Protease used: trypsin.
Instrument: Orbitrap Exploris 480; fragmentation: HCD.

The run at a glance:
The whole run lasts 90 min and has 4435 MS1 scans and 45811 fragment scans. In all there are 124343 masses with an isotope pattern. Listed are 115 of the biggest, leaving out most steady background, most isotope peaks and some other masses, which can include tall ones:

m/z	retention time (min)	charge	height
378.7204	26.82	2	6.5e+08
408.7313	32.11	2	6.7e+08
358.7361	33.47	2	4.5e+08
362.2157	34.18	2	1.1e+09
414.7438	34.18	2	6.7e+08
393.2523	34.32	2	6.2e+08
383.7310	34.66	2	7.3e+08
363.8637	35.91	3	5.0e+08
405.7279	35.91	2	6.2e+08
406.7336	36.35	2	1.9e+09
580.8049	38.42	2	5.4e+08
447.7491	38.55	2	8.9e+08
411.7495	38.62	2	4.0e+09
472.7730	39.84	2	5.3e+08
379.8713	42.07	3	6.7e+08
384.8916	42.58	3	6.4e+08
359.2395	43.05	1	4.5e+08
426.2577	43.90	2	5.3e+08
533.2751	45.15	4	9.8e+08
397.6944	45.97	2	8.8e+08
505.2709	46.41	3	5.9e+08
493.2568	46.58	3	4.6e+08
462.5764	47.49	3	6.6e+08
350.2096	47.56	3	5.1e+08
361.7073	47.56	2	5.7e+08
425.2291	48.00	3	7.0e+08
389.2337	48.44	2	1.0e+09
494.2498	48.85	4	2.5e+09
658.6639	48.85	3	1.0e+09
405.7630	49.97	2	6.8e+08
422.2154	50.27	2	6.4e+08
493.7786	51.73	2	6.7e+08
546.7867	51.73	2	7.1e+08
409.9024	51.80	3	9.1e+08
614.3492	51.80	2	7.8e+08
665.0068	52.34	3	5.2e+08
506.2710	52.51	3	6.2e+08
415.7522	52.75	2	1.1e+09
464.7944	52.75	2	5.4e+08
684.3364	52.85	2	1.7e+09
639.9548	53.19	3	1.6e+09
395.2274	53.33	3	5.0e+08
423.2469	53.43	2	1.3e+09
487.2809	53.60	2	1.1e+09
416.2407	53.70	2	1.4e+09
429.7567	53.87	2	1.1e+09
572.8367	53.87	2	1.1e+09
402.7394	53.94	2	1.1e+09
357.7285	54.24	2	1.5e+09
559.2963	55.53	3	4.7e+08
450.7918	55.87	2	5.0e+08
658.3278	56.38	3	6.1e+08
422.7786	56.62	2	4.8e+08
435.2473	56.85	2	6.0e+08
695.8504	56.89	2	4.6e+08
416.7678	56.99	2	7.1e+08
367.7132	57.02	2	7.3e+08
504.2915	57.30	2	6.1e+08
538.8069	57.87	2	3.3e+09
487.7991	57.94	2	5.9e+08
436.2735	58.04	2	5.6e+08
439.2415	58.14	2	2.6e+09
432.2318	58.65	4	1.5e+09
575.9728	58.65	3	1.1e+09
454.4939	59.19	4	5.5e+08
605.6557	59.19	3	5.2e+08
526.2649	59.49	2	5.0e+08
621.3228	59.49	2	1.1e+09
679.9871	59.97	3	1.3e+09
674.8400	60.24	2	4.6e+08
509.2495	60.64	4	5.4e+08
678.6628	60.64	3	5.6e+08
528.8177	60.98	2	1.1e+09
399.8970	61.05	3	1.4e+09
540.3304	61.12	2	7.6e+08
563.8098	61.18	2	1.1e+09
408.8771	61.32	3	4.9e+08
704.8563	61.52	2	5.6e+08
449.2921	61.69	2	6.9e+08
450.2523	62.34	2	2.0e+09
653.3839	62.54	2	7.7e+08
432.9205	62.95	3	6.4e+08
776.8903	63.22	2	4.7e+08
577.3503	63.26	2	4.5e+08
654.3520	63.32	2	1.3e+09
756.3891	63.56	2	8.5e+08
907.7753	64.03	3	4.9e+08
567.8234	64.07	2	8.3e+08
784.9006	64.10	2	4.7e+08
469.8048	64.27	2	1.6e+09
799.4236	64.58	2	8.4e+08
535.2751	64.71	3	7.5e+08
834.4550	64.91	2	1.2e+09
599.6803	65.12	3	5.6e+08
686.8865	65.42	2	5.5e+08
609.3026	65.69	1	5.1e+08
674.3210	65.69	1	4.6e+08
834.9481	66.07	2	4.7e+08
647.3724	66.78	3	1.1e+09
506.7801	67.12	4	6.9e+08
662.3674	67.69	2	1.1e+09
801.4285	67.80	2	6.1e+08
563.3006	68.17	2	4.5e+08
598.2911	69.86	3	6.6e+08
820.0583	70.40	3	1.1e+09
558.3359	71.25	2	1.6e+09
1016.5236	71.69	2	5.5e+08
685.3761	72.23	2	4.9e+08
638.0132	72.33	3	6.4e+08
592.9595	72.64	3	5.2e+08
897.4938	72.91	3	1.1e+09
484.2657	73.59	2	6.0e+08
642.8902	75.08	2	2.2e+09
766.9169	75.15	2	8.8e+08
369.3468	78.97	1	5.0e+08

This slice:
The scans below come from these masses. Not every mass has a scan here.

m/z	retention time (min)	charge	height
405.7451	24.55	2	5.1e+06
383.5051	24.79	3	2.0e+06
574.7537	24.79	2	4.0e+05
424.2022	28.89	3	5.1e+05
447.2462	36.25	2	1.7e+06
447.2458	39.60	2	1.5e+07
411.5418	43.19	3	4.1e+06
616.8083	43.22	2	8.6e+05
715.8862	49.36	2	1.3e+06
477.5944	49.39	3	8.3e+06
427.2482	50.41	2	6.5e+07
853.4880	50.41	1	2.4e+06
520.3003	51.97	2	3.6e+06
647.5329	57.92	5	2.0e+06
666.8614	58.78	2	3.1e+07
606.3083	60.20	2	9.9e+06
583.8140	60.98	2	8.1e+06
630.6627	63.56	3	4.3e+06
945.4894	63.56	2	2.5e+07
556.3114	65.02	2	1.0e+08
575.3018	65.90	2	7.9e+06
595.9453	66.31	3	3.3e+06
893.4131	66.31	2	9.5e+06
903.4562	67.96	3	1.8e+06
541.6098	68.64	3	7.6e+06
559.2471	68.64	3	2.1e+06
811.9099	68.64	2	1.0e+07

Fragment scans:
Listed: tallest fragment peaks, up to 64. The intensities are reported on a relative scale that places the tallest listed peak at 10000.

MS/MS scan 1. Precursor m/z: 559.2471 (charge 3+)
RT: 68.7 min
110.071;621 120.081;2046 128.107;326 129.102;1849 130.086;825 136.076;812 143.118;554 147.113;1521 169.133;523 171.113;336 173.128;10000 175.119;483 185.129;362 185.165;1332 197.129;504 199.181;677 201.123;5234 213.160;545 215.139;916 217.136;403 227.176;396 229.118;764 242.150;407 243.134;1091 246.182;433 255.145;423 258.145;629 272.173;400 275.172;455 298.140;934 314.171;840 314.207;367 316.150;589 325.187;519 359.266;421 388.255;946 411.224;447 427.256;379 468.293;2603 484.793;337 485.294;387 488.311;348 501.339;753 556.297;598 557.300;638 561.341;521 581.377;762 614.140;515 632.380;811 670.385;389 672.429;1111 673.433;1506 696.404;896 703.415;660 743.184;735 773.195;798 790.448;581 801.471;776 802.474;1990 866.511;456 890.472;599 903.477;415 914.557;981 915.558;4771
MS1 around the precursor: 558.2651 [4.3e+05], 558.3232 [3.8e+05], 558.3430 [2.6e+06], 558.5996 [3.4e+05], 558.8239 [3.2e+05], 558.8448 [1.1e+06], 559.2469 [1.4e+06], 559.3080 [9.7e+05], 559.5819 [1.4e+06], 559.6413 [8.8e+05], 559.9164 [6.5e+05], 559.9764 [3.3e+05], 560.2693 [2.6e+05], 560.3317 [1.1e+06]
Peaks accounted for: y1-H2O 129.102, y1-NH3 130.086, immonium Y 136.076, y1 147.113, y2-NH3 258.145, y2 275.172, y3 388.255, y4 501.339, y5 632.380, y6 703.415, b6 773.195, y7 790.448
Proposed peptide: NYSPEEISAMILQK plus an iron(III) ion in place of three protons (+52.911 Da), site not determined - 40%

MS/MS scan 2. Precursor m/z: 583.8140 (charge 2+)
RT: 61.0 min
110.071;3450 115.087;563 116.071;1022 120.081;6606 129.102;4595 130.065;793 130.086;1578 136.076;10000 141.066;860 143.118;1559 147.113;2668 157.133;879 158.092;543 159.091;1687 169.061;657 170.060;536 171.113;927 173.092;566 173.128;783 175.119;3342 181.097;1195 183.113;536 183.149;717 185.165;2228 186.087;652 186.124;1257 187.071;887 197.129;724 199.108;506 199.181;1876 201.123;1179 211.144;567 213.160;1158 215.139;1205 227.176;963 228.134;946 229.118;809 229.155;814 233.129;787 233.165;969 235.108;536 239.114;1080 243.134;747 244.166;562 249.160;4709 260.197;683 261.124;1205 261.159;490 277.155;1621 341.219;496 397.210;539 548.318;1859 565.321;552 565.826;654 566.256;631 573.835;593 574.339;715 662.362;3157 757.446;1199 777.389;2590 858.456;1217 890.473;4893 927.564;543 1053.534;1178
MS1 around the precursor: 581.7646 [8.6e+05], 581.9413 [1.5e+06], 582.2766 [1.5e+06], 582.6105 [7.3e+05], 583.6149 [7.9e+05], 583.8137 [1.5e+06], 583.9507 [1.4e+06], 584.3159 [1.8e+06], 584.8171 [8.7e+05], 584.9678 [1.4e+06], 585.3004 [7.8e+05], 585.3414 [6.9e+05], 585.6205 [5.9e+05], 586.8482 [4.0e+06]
Peaks accounted for: immonium Y 136.076, y1-NH3 158.092, y1 175.119, a2 249.160, b2 277.155, y4 548.318, y5 662.362, y6 777.389, y7 890.473, y8 1053.534
Proposed peptide: LYLDNPYLR - 99%

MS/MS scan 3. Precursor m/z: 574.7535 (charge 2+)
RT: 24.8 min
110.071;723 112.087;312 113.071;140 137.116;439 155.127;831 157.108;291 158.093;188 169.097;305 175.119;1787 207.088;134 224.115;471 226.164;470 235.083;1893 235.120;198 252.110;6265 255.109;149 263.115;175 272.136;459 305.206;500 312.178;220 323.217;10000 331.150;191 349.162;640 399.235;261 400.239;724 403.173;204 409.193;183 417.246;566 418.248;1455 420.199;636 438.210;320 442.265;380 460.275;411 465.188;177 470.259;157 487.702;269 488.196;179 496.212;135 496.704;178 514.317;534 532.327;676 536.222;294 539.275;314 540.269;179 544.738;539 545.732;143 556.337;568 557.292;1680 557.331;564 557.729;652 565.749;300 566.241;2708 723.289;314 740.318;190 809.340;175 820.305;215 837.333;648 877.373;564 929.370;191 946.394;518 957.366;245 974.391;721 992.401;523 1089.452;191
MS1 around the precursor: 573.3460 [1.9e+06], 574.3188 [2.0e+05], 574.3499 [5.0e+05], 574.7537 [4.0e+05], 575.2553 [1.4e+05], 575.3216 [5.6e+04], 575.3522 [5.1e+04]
Peaks accounted for: immonium H 110.071, immonium R-NH3 112.087, y1-H2O 157.108, y1-NH3 158.093, y1 175.119, b2-NH3 255.109, b2 272.136, y2 312.178, y3-NH3 409.193, b7++ 487.702, y7++ 496.704, prec-H2O++ 565.749, prec-NH3++ 566.241, b5 723.289, a6 809.340, b6-NH3 820.305, b6 837.333, y6 877.373, a7 946.394, b7-NH3 957.366, b7 974.391, y7 992.401
Proposed peptide: RDC[Carbamidomethyl]YQNHR - 98%

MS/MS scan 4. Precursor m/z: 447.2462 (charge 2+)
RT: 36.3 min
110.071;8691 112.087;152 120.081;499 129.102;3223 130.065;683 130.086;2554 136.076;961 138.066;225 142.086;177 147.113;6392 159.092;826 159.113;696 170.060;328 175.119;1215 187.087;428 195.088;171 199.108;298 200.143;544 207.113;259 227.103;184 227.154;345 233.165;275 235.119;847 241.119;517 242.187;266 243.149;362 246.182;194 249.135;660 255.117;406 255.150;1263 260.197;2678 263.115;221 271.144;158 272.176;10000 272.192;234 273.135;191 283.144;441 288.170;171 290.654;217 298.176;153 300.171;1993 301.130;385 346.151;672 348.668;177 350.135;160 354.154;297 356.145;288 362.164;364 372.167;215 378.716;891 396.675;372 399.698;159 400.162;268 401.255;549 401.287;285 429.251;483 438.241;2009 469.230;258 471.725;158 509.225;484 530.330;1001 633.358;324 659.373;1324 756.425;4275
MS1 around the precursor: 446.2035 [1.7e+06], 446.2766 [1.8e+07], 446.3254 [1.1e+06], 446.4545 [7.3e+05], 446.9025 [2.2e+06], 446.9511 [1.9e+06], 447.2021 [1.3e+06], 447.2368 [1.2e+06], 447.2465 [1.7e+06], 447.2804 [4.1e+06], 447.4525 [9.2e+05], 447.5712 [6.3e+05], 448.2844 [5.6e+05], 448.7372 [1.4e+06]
Peaks accounted for: immonium H 110.071, immonium R-NH3 112.087, y1 175.119, b2 235.119, b3-H2O 346.151, int. PEE 356.145, y6++ 378.716, y3 401.287, prec-H2O++ 438.241, int. PEEL 469.230, y4 530.330, y5 659.373, y6 756.425
Proposed peptide: HPEELLR - 99%

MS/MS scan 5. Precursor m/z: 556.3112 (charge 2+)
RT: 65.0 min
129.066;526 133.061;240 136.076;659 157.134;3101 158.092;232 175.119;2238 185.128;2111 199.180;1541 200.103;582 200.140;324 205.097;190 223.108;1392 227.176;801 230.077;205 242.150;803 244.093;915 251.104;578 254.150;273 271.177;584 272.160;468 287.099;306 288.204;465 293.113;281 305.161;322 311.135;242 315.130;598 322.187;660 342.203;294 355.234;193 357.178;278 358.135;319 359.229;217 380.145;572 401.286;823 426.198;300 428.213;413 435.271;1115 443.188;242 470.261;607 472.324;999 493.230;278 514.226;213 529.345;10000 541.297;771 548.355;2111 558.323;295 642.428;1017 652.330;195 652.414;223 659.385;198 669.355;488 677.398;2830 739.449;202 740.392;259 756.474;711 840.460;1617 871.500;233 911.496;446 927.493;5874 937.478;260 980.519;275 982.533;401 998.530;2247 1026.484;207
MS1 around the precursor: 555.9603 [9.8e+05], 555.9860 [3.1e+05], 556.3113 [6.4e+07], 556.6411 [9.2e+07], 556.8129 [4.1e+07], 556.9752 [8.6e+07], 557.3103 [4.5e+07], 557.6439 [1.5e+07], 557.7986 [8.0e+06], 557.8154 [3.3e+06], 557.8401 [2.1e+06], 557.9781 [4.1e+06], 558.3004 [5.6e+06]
Peaks accounted for: immonium Y 136.076, a2 157.134, y1-NH3 158.092, y1 175.119, b2 185.128, int. SY-CO 223.108, int. SY 251.104, b3-H2O 254.150, b3 272.160, int. YE 293.113, y2-NH3 305.161, y2 322.187, int. SYE 380.145, y3 435.271, int. SYEI 493.230, y4 548.355, y5-H2O 659.385, y5 677.398, y6 840.460, y7 927.493, y8-H2O 980.519, y8 998.530
Proposed peptide: LASYEILFR - 99%
Likely interfering peptide: LLDQAQAGDNIGALLR, 3+, precursor 556.64. Ions: b2 227.176, y2 288.204, b3 342.203, y3 401.286, b4 470.261, y4 472.324, y5 529.345, b5 541.297, y6 642.428, b6 669.355, b7 740.392, y7 756.474, y8 871.500, b10 1026.484

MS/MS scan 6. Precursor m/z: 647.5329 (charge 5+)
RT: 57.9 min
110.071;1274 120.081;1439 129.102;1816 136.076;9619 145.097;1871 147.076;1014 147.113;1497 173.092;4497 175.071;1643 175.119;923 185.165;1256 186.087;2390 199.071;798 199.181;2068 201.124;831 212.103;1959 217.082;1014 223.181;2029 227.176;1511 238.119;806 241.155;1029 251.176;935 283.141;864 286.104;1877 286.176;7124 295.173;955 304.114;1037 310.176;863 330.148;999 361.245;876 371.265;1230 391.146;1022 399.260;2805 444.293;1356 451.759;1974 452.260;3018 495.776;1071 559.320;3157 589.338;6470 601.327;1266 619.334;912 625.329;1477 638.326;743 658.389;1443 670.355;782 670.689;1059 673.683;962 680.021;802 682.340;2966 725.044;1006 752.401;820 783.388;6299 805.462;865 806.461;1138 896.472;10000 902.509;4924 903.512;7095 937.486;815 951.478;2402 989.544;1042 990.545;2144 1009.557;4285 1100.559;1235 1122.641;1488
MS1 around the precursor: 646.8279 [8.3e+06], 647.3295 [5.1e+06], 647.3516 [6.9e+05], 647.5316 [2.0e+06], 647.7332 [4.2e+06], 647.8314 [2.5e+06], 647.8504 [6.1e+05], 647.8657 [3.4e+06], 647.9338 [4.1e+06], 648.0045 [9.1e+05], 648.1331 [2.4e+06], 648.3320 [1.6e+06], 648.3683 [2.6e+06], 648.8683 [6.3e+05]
Peaks accounted for: immonium H 110.071, y1-H2O 129.102, immonium Y 136.076, y1 147.113, b2 186.087, int. PNA 283.141, y5++ 295.173, int. PMT 330.148, y3 361.245, y5 589.338, b17+++ 625.329, y6 752.401, y8 937.486, b19++ 1100.559
Proposed peptide: ANLPYHVIHIHPVSHASYYPNAYPMTLK - 90%

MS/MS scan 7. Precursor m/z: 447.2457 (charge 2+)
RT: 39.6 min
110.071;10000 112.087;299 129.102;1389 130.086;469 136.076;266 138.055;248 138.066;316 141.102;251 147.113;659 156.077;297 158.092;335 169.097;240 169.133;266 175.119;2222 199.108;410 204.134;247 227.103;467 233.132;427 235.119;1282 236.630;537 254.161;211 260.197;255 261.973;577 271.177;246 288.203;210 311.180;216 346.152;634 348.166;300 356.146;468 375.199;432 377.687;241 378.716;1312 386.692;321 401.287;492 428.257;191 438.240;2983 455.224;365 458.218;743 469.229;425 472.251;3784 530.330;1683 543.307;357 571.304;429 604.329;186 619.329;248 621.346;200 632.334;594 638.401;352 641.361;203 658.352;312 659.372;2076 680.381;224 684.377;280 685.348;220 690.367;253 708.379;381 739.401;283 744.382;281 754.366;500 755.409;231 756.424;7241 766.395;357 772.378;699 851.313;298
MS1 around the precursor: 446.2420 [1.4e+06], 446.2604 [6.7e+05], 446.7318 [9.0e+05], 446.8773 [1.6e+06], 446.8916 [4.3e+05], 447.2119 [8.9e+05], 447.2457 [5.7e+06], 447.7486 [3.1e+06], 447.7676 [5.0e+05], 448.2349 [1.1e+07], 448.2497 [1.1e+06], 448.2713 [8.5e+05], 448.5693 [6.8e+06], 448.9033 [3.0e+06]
Same precursor as scan 4, but 3 min later. Recurring here: that scan's b2, y1, y3, y4, y5, y6 and y6++.
Peaks accounted for: immonium H 110.071, immonium R-NH3 112.087, y1-NH3 158.092, y1 175.119, int. PE-CO 199.108, int. PE 227.103, b2 235.119, y2-NH3 271.177, y2 288.203, b3-H2O 346.152, int. PEE 356.146, y6++ 378.716, y3 401.287, prec-H2O++ 438.240, int. PEEL 469.229, y4 530.330, y5-H2O 641.361, y5 659.372, y6-NH3 739.401, y6 756.424
Proposed peptide: HPEELLR - 99%
Likely interfering peptide: RPGM[Oxidation]INSVPAER, 3+, precursor 448.23. Ions: b2 254.161, b3 311.180, y3 375.199, b4 458.218, y4 472.251, b5 571.304, y6 658.352, b6 685.348, b7 772.378

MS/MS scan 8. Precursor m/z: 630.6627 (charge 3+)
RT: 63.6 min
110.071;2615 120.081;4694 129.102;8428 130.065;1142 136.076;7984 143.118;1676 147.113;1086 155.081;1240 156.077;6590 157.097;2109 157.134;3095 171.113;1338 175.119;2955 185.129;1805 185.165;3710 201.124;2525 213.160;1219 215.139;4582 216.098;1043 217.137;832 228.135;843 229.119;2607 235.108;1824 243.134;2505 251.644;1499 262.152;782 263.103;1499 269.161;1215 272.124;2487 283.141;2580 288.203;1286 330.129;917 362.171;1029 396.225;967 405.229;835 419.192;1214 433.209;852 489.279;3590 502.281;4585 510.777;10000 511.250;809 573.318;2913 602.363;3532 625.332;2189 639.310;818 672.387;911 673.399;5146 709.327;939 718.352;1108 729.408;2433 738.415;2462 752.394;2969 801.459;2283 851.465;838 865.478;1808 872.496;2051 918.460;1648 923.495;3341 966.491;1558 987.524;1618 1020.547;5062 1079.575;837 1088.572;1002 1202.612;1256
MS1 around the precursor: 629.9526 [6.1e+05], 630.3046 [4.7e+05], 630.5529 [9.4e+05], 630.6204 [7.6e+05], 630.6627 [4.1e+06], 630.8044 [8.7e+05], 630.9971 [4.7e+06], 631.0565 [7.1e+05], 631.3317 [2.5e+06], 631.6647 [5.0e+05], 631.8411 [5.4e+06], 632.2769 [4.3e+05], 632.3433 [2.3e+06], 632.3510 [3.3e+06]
Peaks accounted for: immonium F 120.081, a2 129.102, b2 157.097, y1 175.119, y2 262.152, b3 272.124, int. VDF 362.171, b4 419.192, int. DFVA 433.209, y4 489.279, y5 602.363, y6 673.399, y7 801.459, y8 872.496, y9 987.524, y10 1088.572, y11 1202.612
Proposed peptide: GVDFVAVNTDAQAINLSR - 99%

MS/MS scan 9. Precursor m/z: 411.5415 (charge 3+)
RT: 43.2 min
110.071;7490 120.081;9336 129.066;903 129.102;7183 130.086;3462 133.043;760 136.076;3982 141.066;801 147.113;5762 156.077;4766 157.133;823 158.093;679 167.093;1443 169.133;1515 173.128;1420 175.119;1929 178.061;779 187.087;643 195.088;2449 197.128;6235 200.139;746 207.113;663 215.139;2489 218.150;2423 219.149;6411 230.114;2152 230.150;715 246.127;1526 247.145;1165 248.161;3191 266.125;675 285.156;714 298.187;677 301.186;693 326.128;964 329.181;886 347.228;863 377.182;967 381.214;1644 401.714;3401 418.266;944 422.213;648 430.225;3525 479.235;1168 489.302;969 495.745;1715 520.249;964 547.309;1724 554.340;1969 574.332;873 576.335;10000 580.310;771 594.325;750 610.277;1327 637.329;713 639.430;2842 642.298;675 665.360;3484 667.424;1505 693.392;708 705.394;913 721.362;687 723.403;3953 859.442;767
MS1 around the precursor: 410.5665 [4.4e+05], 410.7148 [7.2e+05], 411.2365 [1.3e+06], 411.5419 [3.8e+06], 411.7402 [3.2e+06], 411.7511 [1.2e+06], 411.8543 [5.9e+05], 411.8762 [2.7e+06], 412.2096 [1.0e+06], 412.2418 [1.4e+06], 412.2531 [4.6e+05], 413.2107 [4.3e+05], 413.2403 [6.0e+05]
Peaks accounted for: immonium H 110.071, y1-H2O 129.102, y1-NH3 130.086, immonium Y 136.076, y1 147.113, y2-H2O 200.139, a2 215.139, y2 218.150, int. GHA 266.125, int. ANV 285.156, int. MGH 326.128, int. NVY 377.182, y3 381.214, y7++ 401.714, int. HANV 422.213, y8++ 430.225, y9++ 495.745, y5 594.325, y6 665.360, y8 859.442
Proposed peptide: ELMGHANVYAK - 99%

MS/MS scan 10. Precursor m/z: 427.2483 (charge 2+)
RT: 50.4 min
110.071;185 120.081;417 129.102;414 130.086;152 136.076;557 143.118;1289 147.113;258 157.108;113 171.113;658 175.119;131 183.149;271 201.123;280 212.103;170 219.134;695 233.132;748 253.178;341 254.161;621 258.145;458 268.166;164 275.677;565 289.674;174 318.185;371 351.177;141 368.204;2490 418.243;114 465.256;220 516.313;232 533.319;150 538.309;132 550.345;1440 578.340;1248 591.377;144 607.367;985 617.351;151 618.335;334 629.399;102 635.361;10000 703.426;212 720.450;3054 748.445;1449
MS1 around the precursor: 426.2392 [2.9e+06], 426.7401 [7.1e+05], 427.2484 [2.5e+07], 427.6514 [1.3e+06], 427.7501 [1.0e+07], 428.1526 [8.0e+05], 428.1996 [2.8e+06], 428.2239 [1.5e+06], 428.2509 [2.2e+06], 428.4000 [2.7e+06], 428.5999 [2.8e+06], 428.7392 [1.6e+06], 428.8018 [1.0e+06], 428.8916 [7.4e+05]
Peaks accounted for: int. LG-CO 143.118, int. LG 171.113, y2-H2O 201.123, int. PN 212.103, y2 219.134, b4++ 233.132, b2 254.161, y3-H2O 258.145, int. PLG 268.166, b5++ 289.674, b6++ 318.185, b3-NH3 351.177, b3 368.204, prec-H2O++ 418.243, b4 465.256, a5 550.345, b5 578.340, a6 607.367, b6-H2O 617.351, b6-NH3 618.335, b6 635.361, a7 720.450, b7 748.445
Proposed peptide: RPNPLGLS - 99%

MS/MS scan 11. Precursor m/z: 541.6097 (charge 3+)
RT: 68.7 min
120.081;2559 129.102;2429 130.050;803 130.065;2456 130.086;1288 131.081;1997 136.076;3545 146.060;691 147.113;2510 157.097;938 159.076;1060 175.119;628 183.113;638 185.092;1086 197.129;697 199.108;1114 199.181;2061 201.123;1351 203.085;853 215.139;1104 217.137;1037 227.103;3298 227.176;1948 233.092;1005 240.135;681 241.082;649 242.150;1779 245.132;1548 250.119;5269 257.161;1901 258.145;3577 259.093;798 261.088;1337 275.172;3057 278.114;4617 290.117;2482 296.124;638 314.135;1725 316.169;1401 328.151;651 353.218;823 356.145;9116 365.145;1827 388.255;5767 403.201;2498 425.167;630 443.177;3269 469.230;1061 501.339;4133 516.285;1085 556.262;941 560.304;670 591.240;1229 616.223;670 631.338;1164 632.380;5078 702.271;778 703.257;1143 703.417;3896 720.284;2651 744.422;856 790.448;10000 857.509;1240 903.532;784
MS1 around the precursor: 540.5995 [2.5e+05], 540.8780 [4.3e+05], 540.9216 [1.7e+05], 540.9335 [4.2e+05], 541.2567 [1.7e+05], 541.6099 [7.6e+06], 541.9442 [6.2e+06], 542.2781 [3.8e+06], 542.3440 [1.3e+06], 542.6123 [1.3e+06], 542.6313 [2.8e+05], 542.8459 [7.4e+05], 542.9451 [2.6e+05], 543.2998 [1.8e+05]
Peaks accounted for: y1-H2O 129.102, y1-NH3 130.086, int. SA-CO 131.081, immonium Y 136.076, y1 147.113, int. SP-CO 157.097, int. SA 159.076, int. IS-H2O 183.113, int. SP 185.092, int. PE-CO 199.108, int. IL-CO 199.181, int. IS 201.123, int. AM 203.085, int. MI-CO 217.137, int. PE 227.103, int. IL 227.176, int. EE-H2O 241.082, int. LQ 242.150, int. MI 245.132, a2 250.119, y2-H2O 257.161, y2-NH3 258.145, int. EE 259.093, b2-NH3 261.088, y2 275.172, b2 278.114, int. SAM 290.117, int. SPE-H2O 296.124, int. SPE 314.135, int. AMI 316.169, int. PEE 356.145, b3 365.145, y3 388.255, int. ISAM 403.201, int. SPEE 443.177, int. PEEI 469.230, y4 501.339, int. PEEIS 556.262, b5 591.240, y5 632.380, b6-H2O 702.271, b6-NH3 703.257, y6 703.417, b6 720.284, y7 790.448, y8 903.532
Proposed peptide: NYSPEEISAMILQK - 99%

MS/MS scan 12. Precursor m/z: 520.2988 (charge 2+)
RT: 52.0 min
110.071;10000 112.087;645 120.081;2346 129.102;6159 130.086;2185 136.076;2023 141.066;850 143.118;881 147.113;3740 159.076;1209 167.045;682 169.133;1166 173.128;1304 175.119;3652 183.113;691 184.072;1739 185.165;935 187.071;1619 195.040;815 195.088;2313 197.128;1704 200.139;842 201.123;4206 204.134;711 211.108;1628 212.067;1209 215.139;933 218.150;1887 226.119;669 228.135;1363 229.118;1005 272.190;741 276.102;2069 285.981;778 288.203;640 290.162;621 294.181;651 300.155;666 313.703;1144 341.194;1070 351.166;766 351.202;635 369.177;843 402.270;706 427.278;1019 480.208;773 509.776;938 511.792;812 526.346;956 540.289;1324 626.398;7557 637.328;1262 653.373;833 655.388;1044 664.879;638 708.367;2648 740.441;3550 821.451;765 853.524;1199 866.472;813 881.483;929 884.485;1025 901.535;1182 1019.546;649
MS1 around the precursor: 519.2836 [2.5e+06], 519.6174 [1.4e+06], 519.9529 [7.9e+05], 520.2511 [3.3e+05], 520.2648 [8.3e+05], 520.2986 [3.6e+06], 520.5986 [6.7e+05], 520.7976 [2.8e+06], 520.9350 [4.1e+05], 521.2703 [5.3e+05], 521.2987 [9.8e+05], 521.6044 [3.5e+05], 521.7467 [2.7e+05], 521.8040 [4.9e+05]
Peaks accounted for: immonium R-NH3 112.087, a2 159.076, y1 175.119, b2 187.071, y2 288.203, b3 300.155, y5++ 313.703, y5 626.398, y6 740.441, y7 853.524
Proposed peptide: GEINPQIIR - 85%
Likely interfering peptide: HGLTIDALAK, 2+, precursor 519.80. Ions: y1 147.113, b2 195.088, y2 218.150, y4 402.270, b6 637.328, b7 708.367, b8 821.451, y9 901.535

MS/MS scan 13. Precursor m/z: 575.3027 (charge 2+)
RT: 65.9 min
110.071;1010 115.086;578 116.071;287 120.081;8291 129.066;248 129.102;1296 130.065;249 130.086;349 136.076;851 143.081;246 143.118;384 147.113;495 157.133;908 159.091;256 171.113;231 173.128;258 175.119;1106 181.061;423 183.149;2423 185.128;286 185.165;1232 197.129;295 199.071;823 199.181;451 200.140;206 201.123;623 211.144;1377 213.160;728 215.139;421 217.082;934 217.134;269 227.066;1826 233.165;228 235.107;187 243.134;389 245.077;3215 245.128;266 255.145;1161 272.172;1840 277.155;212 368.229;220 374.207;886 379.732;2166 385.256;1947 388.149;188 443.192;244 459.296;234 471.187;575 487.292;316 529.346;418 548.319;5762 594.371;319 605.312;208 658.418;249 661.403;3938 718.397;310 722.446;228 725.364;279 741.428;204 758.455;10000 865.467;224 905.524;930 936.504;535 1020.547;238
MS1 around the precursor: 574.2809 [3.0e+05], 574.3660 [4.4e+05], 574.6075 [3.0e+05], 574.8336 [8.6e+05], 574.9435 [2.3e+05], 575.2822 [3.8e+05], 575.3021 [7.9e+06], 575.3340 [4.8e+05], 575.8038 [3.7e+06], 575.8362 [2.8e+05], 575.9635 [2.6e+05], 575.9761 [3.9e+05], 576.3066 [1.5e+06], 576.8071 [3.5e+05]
Peaks accounted for: immonium F 120.081, immonium Y 136.076, y1 175.119, int. PL-CO 183.149, int. PL 211.144, a2 217.082, int. FP-CO 217.134, b2-H2O 227.066, b2 245.077, int. FP 245.128, y2-NH3 255.145, y2 272.172, int. LY 277.155, y3-NH3 368.229, int. PLY 374.207, y6++ 379.732, y3 385.256, b4-H2O 471.187, int. PLYL 487.292, y4 548.319, y5 661.403, y6-NH3 741.428, y6 758.455, y7 905.524, y8 1020.547
Proposed peptide: EDFPLYLPR - 99%

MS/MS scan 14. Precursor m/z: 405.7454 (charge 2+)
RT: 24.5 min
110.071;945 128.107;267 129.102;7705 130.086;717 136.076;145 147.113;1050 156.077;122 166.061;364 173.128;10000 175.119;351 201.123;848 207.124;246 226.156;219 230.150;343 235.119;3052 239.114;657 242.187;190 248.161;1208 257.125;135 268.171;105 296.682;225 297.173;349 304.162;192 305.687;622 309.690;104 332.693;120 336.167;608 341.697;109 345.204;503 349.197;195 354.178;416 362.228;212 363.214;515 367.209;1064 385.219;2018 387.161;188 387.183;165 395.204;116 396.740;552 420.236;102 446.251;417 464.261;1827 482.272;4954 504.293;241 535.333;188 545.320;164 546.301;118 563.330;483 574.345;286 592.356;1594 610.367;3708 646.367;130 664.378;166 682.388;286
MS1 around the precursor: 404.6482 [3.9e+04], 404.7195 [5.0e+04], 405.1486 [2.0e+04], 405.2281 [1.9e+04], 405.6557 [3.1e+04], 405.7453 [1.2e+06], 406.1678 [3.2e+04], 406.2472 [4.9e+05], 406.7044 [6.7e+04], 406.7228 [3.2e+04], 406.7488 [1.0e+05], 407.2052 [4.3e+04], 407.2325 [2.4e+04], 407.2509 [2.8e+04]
Peaks accounted for: immonium H 110.071, y1-H2O 129.102, y1-NH3 130.086, y1 147.113, a2 173.128, b2 201.123, int. PH-CO 207.124, int. KP 226.156, y2-H2O 230.150, int. PH 235.119, int. HT 239.114, int. IK 242.187, y2 248.161, y5-H2O++ 296.682, y5-NH3++ 297.173, y5++ 305.687, b6++ 332.693, int. PHT 336.167, y6++ 362.228, int. KPH 363.214, y3-H2O 367.209, y3 385.219, prec-H2O++ 396.740, y4-H2O 464.261, y4 482.272, a5 535.333, b5-H2O 545.320, b5-NH3 546.301, b5 563.330, y5-H2O 592.356, y5 610.367, b6-H2O 646.367, b6 664.378
Proposed peptide: SIKPHTK - 99%

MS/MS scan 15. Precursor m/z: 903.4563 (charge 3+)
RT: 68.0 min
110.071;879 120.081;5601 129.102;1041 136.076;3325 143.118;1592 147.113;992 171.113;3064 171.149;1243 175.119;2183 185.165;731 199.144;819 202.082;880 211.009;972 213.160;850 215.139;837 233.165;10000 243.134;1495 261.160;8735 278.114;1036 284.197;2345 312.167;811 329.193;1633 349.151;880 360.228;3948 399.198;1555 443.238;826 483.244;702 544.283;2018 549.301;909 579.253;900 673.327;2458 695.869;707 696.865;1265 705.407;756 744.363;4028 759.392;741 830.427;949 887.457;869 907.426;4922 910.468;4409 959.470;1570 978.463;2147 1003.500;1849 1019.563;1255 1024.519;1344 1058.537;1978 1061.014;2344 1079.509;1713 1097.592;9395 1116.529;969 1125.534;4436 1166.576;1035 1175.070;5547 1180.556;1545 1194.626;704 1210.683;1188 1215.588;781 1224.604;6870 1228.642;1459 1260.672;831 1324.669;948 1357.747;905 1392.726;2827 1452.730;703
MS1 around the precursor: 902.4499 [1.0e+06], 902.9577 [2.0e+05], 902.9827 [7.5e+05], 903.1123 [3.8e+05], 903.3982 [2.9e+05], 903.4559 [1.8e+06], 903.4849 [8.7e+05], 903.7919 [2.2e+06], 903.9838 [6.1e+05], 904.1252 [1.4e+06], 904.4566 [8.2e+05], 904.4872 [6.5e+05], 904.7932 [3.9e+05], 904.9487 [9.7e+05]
Peaks accounted for: immonium F 120.081, immonium Y 136.076, int. VV-CO 171.149, y1 175.119, int. IV-CO 185.165, int. VV 199.144, int. IV 213.160, int. LT 215.139, a2 233.165, int. EL 243.134, b2 261.160, y3-NH3 312.167, y3 329.193, b3 360.228, y4 443.238, y5 544.283, y6 673.327, y7 744.363, y8 907.426, y16++ 910.468, y17-NH3++ 959.470, y9 978.463, y18++ 1003.500, y19++ 1061.014, y10 1079.509, y20-H2O++ 1116.529, y20++ 1125.534, y21++ 1175.070, y11 1180.556, y22-H2O++ 1215.588, y22++ 1224.604
Proposed peptide: FIVVEDADLRQELTTAYAETNPGR - 99%
Likely interfering peptide: IGIAGAGTM[Oxidation]GSGIAQIFAR, 2+, precursor 903.98. Ions: b2 171.113, b3 284.197, y6 705.407, y10 1019.563, y13 1324.669, y15 1452.730

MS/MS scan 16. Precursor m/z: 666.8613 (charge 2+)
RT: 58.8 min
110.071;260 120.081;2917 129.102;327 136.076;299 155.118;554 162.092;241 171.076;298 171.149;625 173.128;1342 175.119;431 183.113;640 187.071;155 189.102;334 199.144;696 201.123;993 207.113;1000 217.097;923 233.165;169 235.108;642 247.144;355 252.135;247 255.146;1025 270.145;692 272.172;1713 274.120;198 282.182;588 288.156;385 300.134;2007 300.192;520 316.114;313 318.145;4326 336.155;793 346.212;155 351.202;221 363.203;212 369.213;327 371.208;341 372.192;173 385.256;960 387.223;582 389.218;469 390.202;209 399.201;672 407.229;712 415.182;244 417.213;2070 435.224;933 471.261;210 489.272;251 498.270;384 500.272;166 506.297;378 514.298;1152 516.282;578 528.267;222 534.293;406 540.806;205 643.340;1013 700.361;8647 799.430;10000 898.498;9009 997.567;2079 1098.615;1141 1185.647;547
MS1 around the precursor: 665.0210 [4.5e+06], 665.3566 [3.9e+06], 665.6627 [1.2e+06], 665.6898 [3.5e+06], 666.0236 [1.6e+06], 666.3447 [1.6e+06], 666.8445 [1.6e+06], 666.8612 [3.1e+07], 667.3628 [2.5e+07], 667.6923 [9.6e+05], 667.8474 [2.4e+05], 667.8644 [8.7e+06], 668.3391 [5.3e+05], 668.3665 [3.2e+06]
Peaks accounted for: immonium F 120.081, int. VV-CO 171.149, int. TV-CO 173.128, y1 175.119, int. TV-H2O 183.113, int. GE 187.071, int. VV 199.144, int. TV 201.123, a2 207.113, b2-H2O 217.097, b2 235.108, y2-NH3 255.146, int. STV-H2O 270.145, y2 272.172, int. TVV-H2O 282.182, int. STV 288.156, int. TVV 300.192, int. GEE 316.114, b3-H2O 318.145, b3 336.155, y3 385.256, int. STVV 387.223, a4 407.229, int. VGEE 415.182, b4-H2O 417.213, b4 435.224, a5 506.297, y4 514.298, b5-H2O 516.282, b5 534.293, y10-H2O++ 540.806, y5 643.340, y6 700.361, y7 799.430, y8 898.498, y9 997.567, y10 1098.615, y11 1185.647
Proposed peptide: FSTVVVGEEIPR - 99%

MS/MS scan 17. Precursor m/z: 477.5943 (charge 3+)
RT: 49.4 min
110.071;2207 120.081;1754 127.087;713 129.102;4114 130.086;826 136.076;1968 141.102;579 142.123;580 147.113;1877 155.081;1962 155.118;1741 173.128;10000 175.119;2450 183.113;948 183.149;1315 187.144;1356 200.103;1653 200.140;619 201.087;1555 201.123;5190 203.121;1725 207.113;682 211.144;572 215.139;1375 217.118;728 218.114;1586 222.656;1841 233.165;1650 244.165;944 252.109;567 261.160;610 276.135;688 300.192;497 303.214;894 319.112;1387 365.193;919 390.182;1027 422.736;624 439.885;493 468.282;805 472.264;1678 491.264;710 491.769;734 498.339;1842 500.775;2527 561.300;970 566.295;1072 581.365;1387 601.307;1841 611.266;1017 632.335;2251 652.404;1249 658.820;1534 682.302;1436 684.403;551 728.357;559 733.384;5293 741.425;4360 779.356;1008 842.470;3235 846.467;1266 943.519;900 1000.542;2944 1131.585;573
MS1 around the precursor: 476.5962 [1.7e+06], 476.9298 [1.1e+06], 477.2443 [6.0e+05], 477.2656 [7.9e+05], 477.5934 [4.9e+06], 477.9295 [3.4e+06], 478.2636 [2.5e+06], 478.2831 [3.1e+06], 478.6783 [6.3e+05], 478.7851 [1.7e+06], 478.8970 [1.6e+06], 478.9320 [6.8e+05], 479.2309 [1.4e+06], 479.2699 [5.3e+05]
Peaks accounted for: a2 173.128, y1 175.119, b2-H2O 183.113, b2 201.123, b3 300.192, y2 303.214, y8++ 472.264, y9-H2O++ 491.769, y9++ 500.775, y4 561.300, y10++ 566.295, y5 632.335, y6 733.384, y7 846.467, y8 943.519, y9 1000.542, y10 1131.585
Proposed peptide: TVVMGPITAEEKR - 99%

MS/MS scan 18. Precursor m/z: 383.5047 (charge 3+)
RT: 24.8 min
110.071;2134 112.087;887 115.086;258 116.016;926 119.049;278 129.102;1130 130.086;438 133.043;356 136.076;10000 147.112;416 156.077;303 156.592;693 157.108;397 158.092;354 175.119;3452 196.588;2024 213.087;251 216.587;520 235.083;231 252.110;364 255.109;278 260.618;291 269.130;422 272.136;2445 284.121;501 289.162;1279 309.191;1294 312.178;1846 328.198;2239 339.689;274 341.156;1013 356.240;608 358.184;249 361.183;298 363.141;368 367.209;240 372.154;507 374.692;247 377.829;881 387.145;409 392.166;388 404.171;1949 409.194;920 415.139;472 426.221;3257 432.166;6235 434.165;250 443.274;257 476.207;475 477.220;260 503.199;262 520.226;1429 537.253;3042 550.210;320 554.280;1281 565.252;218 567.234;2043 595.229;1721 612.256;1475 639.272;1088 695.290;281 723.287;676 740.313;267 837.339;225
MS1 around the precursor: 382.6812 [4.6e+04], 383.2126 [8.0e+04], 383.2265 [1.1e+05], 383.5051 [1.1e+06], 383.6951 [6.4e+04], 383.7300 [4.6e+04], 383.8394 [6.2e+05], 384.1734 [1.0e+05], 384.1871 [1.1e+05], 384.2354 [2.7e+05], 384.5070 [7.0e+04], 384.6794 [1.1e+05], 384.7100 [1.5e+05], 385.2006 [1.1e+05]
The same neutral mass as scan 3, at another charge and at about the same time. Shared peaks include that scan's b2, b5, b6, y1 and y2.
Peaks accounted for: immonium H 110.071, immonium R-NH3 112.087, immonium C(cam) 133.043, immonium Y 136.076, y2++ 156.592, y1-H2O 157.108, y1-NH3 158.092, y1 175.119, b3++ 216.587, int. NH 252.110, b2-NH3 255.109, y4-NH3++ 269.130, b2 272.136, y2 312.178, prec-NH3+++ 377.829, a3 404.171, y3-NH3 409.194, b3-NH3 415.139, y3 426.221, b3 432.166, y4-NH3 537.253, y4 554.280, a4 567.234, b4 595.229, a5 695.290, b5 723.287, b6 837.339
Proposed peptide: RDC[Carbamidomethyl]YQNHR - 99%

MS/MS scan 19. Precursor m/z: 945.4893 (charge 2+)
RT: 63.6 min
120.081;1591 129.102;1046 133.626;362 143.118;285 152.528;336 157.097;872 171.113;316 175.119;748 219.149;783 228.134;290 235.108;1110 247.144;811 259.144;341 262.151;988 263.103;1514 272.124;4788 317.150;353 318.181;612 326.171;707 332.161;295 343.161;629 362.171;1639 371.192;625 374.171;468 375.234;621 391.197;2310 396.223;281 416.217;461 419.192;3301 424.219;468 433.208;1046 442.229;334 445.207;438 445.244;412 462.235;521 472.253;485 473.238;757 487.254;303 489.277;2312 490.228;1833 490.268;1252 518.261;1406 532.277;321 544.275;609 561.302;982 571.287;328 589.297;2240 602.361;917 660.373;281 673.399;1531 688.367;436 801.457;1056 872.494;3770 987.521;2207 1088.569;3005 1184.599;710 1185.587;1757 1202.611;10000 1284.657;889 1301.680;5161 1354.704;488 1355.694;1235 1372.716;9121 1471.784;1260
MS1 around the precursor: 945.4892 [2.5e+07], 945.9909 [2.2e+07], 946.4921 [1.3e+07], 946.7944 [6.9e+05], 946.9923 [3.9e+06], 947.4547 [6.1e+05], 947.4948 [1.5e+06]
The same neutral mass as scan 8, in a different charge state and at about the same time. Recurring here: scan 8's y4, y5, y6, y7, y8, y9, y10 and y11.
Peaks accounted for: immonium F 120.081, a2 129.102, int. VA-CO 143.118, b2 157.097, int. VA 171.113, y1 175.119, int. FV-CO 219.149, int. IN 228.134, int. DF-CO 235.108, int. FV 247.144, y2 262.151, int. DF 263.103, b3 272.124, int. FVA 318.181, int. VDF 362.171, y3 375.234, a4 391.197, b4 419.192, int. DFVA 433.208, y4-NH3 472.253, y4 489.277, a5 490.268, b5 518.261, a6 561.302, b6-H2O 571.287, b6 589.297, y5 602.361, a7 660.373, y6 673.399, b7 688.367, y7 801.457, y8 872.494, y9 987.521, y10 1088.569, y11-H2O 1184.599, y11-NH3 1185.587, y11 1202.611, y12-NH3 1284.657, y12 1301.680, y13-H2O 1354.704, y13-NH3 1355.694, y13 1372.716, y14 1471.784
Proposed peptide: GVDFVAVNTDAQAINLSR - 99%

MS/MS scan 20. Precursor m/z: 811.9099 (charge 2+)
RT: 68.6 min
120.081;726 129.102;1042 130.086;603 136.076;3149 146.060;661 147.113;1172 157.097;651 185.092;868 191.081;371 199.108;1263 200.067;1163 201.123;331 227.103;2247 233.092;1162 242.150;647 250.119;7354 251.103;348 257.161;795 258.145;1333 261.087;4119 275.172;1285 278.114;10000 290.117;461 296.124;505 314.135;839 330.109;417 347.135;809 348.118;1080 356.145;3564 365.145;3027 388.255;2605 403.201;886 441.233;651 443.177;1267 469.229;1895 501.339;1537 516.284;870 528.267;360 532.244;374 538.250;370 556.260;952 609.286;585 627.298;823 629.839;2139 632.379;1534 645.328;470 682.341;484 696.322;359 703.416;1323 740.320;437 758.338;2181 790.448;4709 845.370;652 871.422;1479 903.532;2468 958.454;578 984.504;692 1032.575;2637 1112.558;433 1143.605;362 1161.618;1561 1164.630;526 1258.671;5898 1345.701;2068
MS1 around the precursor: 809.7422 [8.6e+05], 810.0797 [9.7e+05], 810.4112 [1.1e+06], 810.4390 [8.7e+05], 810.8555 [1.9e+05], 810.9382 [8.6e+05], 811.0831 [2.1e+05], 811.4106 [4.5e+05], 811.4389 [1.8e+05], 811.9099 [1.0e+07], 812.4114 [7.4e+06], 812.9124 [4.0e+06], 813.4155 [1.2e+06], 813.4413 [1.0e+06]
The same neutral mass as scan 11, at another charge and at about the same time. Recurring here: scan 11's y1, y2, y3, y4, y5, y6, y7 and y8.
Peaks accounted for: y1-H2O 129.102, y1-NH3 130.086, immonium Y 136.076, y1 147.113, int. SP-CO 157.097, int. SP 185.092, int. PE-CO 199.108, int. IS 201.123, int. PE 227.103, int. YS-H2O 233.092, int. LQ 242.150, a2 250.119, int. YS 251.103, y2-H2O 257.161, y2-NH3 258.145, b2-NH3 261.087, y2 275.172, b2 278.114, int. SAM 290.117, int. SPE-H2O 296.124, int. SPE 314.135, b3-H2O 347.135, b3-NH3 348.118, int. PEE 356.145, b3 365.145, y3 388.255, int. ISAM 403.201, int. SPEE 443.177, int. PEEI 469.229, y4 501.339, int. PEEIS 556.260, int. PEEISA 627.298, y11++ 629.839, y5 632.379, y6 703.416, y7 790.448, y8 903.532, y9 1032.575, y10-H2O 1143.605, y10 1161.618, y11 1258.671, y12 1345.701
Proposed peptide: NYSPEEISAMILQK - 99%

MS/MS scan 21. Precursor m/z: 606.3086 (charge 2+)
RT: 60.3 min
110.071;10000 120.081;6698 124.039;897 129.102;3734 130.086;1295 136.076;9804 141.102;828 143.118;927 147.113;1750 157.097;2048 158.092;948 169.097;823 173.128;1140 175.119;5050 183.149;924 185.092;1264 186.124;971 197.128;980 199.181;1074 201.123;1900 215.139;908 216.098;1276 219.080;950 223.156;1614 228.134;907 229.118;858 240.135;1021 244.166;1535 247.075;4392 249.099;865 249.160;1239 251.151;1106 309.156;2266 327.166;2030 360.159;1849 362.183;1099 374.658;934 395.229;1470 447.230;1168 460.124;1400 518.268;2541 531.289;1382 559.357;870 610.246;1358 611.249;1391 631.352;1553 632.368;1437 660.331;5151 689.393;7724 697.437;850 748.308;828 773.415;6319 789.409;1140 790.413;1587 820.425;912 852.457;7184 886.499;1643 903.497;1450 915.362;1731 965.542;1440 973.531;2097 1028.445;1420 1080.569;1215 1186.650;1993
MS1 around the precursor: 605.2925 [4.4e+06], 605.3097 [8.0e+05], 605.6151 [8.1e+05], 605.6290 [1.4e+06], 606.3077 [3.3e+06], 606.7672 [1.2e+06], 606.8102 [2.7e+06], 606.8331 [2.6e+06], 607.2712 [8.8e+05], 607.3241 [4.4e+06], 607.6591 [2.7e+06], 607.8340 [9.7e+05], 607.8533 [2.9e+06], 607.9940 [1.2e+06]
Peaks accounted for: immonium Y 136.076, y1-NH3 158.092, y1 175.119, a2 219.080, b2 247.075, b3 360.159, y6 632.368, y7 689.393, y8 852.457, y9 965.542, y10 1080.569
Proposed peptide: MDIYGSLSAVR - 99%

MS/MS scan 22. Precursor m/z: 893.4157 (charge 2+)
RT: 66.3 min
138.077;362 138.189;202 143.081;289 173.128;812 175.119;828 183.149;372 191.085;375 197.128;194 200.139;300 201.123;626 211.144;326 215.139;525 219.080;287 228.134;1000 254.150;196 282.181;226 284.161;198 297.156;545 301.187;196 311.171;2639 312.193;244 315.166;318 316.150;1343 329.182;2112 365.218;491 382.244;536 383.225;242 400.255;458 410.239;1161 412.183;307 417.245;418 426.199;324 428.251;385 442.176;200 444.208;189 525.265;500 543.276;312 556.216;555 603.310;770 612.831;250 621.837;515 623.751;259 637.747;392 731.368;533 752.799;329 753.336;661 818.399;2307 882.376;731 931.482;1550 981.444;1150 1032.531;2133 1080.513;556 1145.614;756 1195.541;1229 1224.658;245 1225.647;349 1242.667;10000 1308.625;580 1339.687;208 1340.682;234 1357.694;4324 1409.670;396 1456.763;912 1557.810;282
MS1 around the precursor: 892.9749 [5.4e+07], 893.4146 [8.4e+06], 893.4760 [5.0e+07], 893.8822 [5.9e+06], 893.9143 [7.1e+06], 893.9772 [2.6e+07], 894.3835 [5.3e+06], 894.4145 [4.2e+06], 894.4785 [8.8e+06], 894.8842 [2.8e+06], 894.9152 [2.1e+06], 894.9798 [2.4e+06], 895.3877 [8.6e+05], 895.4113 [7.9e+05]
Peaks accounted for: y1 175.119, a2 191.085, b2 219.080, y6 753.336, y7 882.376, y8 981.444, y9 1080.513, y10 1195.541, y11 1308.625, y12 1409.670
Proposed peptide: SMGTTLDVVEGMQFDR - 90%
Likely interfering peptide: GGITVDPLTLSQGELER, 2+, precursor 892.97. Ions: b3 228.134, b4 329.182, y3 417.245, b5 428.251, b6 543.276, y5 603.310, y6 731.368, y7 818.399, y8 931.482, y9 1032.531, y10 1145.614, y11 1242.667, y12 1357.694, y13 1456.763, y14 1557.810

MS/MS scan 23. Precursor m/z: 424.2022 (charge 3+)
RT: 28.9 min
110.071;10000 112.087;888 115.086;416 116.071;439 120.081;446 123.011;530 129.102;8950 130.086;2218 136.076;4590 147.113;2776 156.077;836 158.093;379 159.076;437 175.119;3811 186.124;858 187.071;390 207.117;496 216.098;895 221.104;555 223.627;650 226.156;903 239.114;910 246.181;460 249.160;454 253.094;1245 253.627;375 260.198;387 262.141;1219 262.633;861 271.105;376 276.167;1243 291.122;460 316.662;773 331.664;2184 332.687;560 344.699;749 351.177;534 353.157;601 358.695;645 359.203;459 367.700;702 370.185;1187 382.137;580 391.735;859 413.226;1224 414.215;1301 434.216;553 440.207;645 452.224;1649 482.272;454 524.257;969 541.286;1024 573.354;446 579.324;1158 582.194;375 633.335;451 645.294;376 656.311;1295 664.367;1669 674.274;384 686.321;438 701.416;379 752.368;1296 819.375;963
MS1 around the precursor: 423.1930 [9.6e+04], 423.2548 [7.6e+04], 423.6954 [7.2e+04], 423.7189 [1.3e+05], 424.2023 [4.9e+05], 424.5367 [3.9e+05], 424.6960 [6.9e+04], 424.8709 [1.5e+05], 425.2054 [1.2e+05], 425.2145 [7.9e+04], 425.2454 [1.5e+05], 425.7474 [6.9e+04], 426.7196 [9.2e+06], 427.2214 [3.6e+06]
Peaks accounted for: immonium H 110.071, immonium R-NH3 112.087, immonium Y 136.076, y1-NH3 158.093, y1 175.119, y3++ 207.117, int. TN 216.098, b2-H2O 221.104, b2 239.114, y4-H2O++ 262.141, y4-NH3++ 262.633, y2 276.167, b3 353.157, y3 413.226, b4-H2O 434.216, b4 452.224, y4-NH3 524.257, y4 541.286, y5 656.311, y6 819.375
Proposed peptide: HTNVYDQHTR - 99%

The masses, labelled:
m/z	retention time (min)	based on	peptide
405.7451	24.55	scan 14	SIKPHTK
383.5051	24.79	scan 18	RDC[Carbamidomethyl]YQNHR
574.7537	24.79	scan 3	RDC[Carbamidomethyl]YQNHR
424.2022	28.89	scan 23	HTNVYDQHTR
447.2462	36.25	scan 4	HPEELLR
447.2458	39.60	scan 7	HPEELLR
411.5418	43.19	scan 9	ELMGHANVYAK
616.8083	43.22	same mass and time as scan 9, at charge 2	ELMGHANVYAK
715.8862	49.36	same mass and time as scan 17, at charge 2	TVVMGPITAEEKR
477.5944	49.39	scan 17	TVVMGPITAEEKR
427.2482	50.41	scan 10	RPNPLGLS
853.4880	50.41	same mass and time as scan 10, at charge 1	RPNPLGLS
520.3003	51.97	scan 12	GEINPQIIR
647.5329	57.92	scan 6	ANLPYHVIHIHPVSHASYYPNAYPMTLK
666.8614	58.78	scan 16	FSTVVVGEEIPR
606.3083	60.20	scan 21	MDIYGSLSAVR
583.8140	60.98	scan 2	LYLDNPYLR
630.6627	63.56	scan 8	GVDFVAVNTDAQAINLSR
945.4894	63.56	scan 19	GVDFVAVNTDAQAINLSR
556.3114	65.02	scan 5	LASYEILFR
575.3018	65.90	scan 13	EDFPLYLPR
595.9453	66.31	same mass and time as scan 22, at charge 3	SMGTTLDVVEGMQFDR
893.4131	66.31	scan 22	SMGTTLDVVEGMQFDR
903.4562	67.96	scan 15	FIVVEDADLRQELTTAYAETNPGR
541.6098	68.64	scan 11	NYSPEEISAMILQK
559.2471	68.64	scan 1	NYSPEEISAMILQK + an iron(III) ion in place of three protons (+52.911 Da) (site open) (only a guess)
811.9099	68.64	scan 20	NYSPEEISAMILQK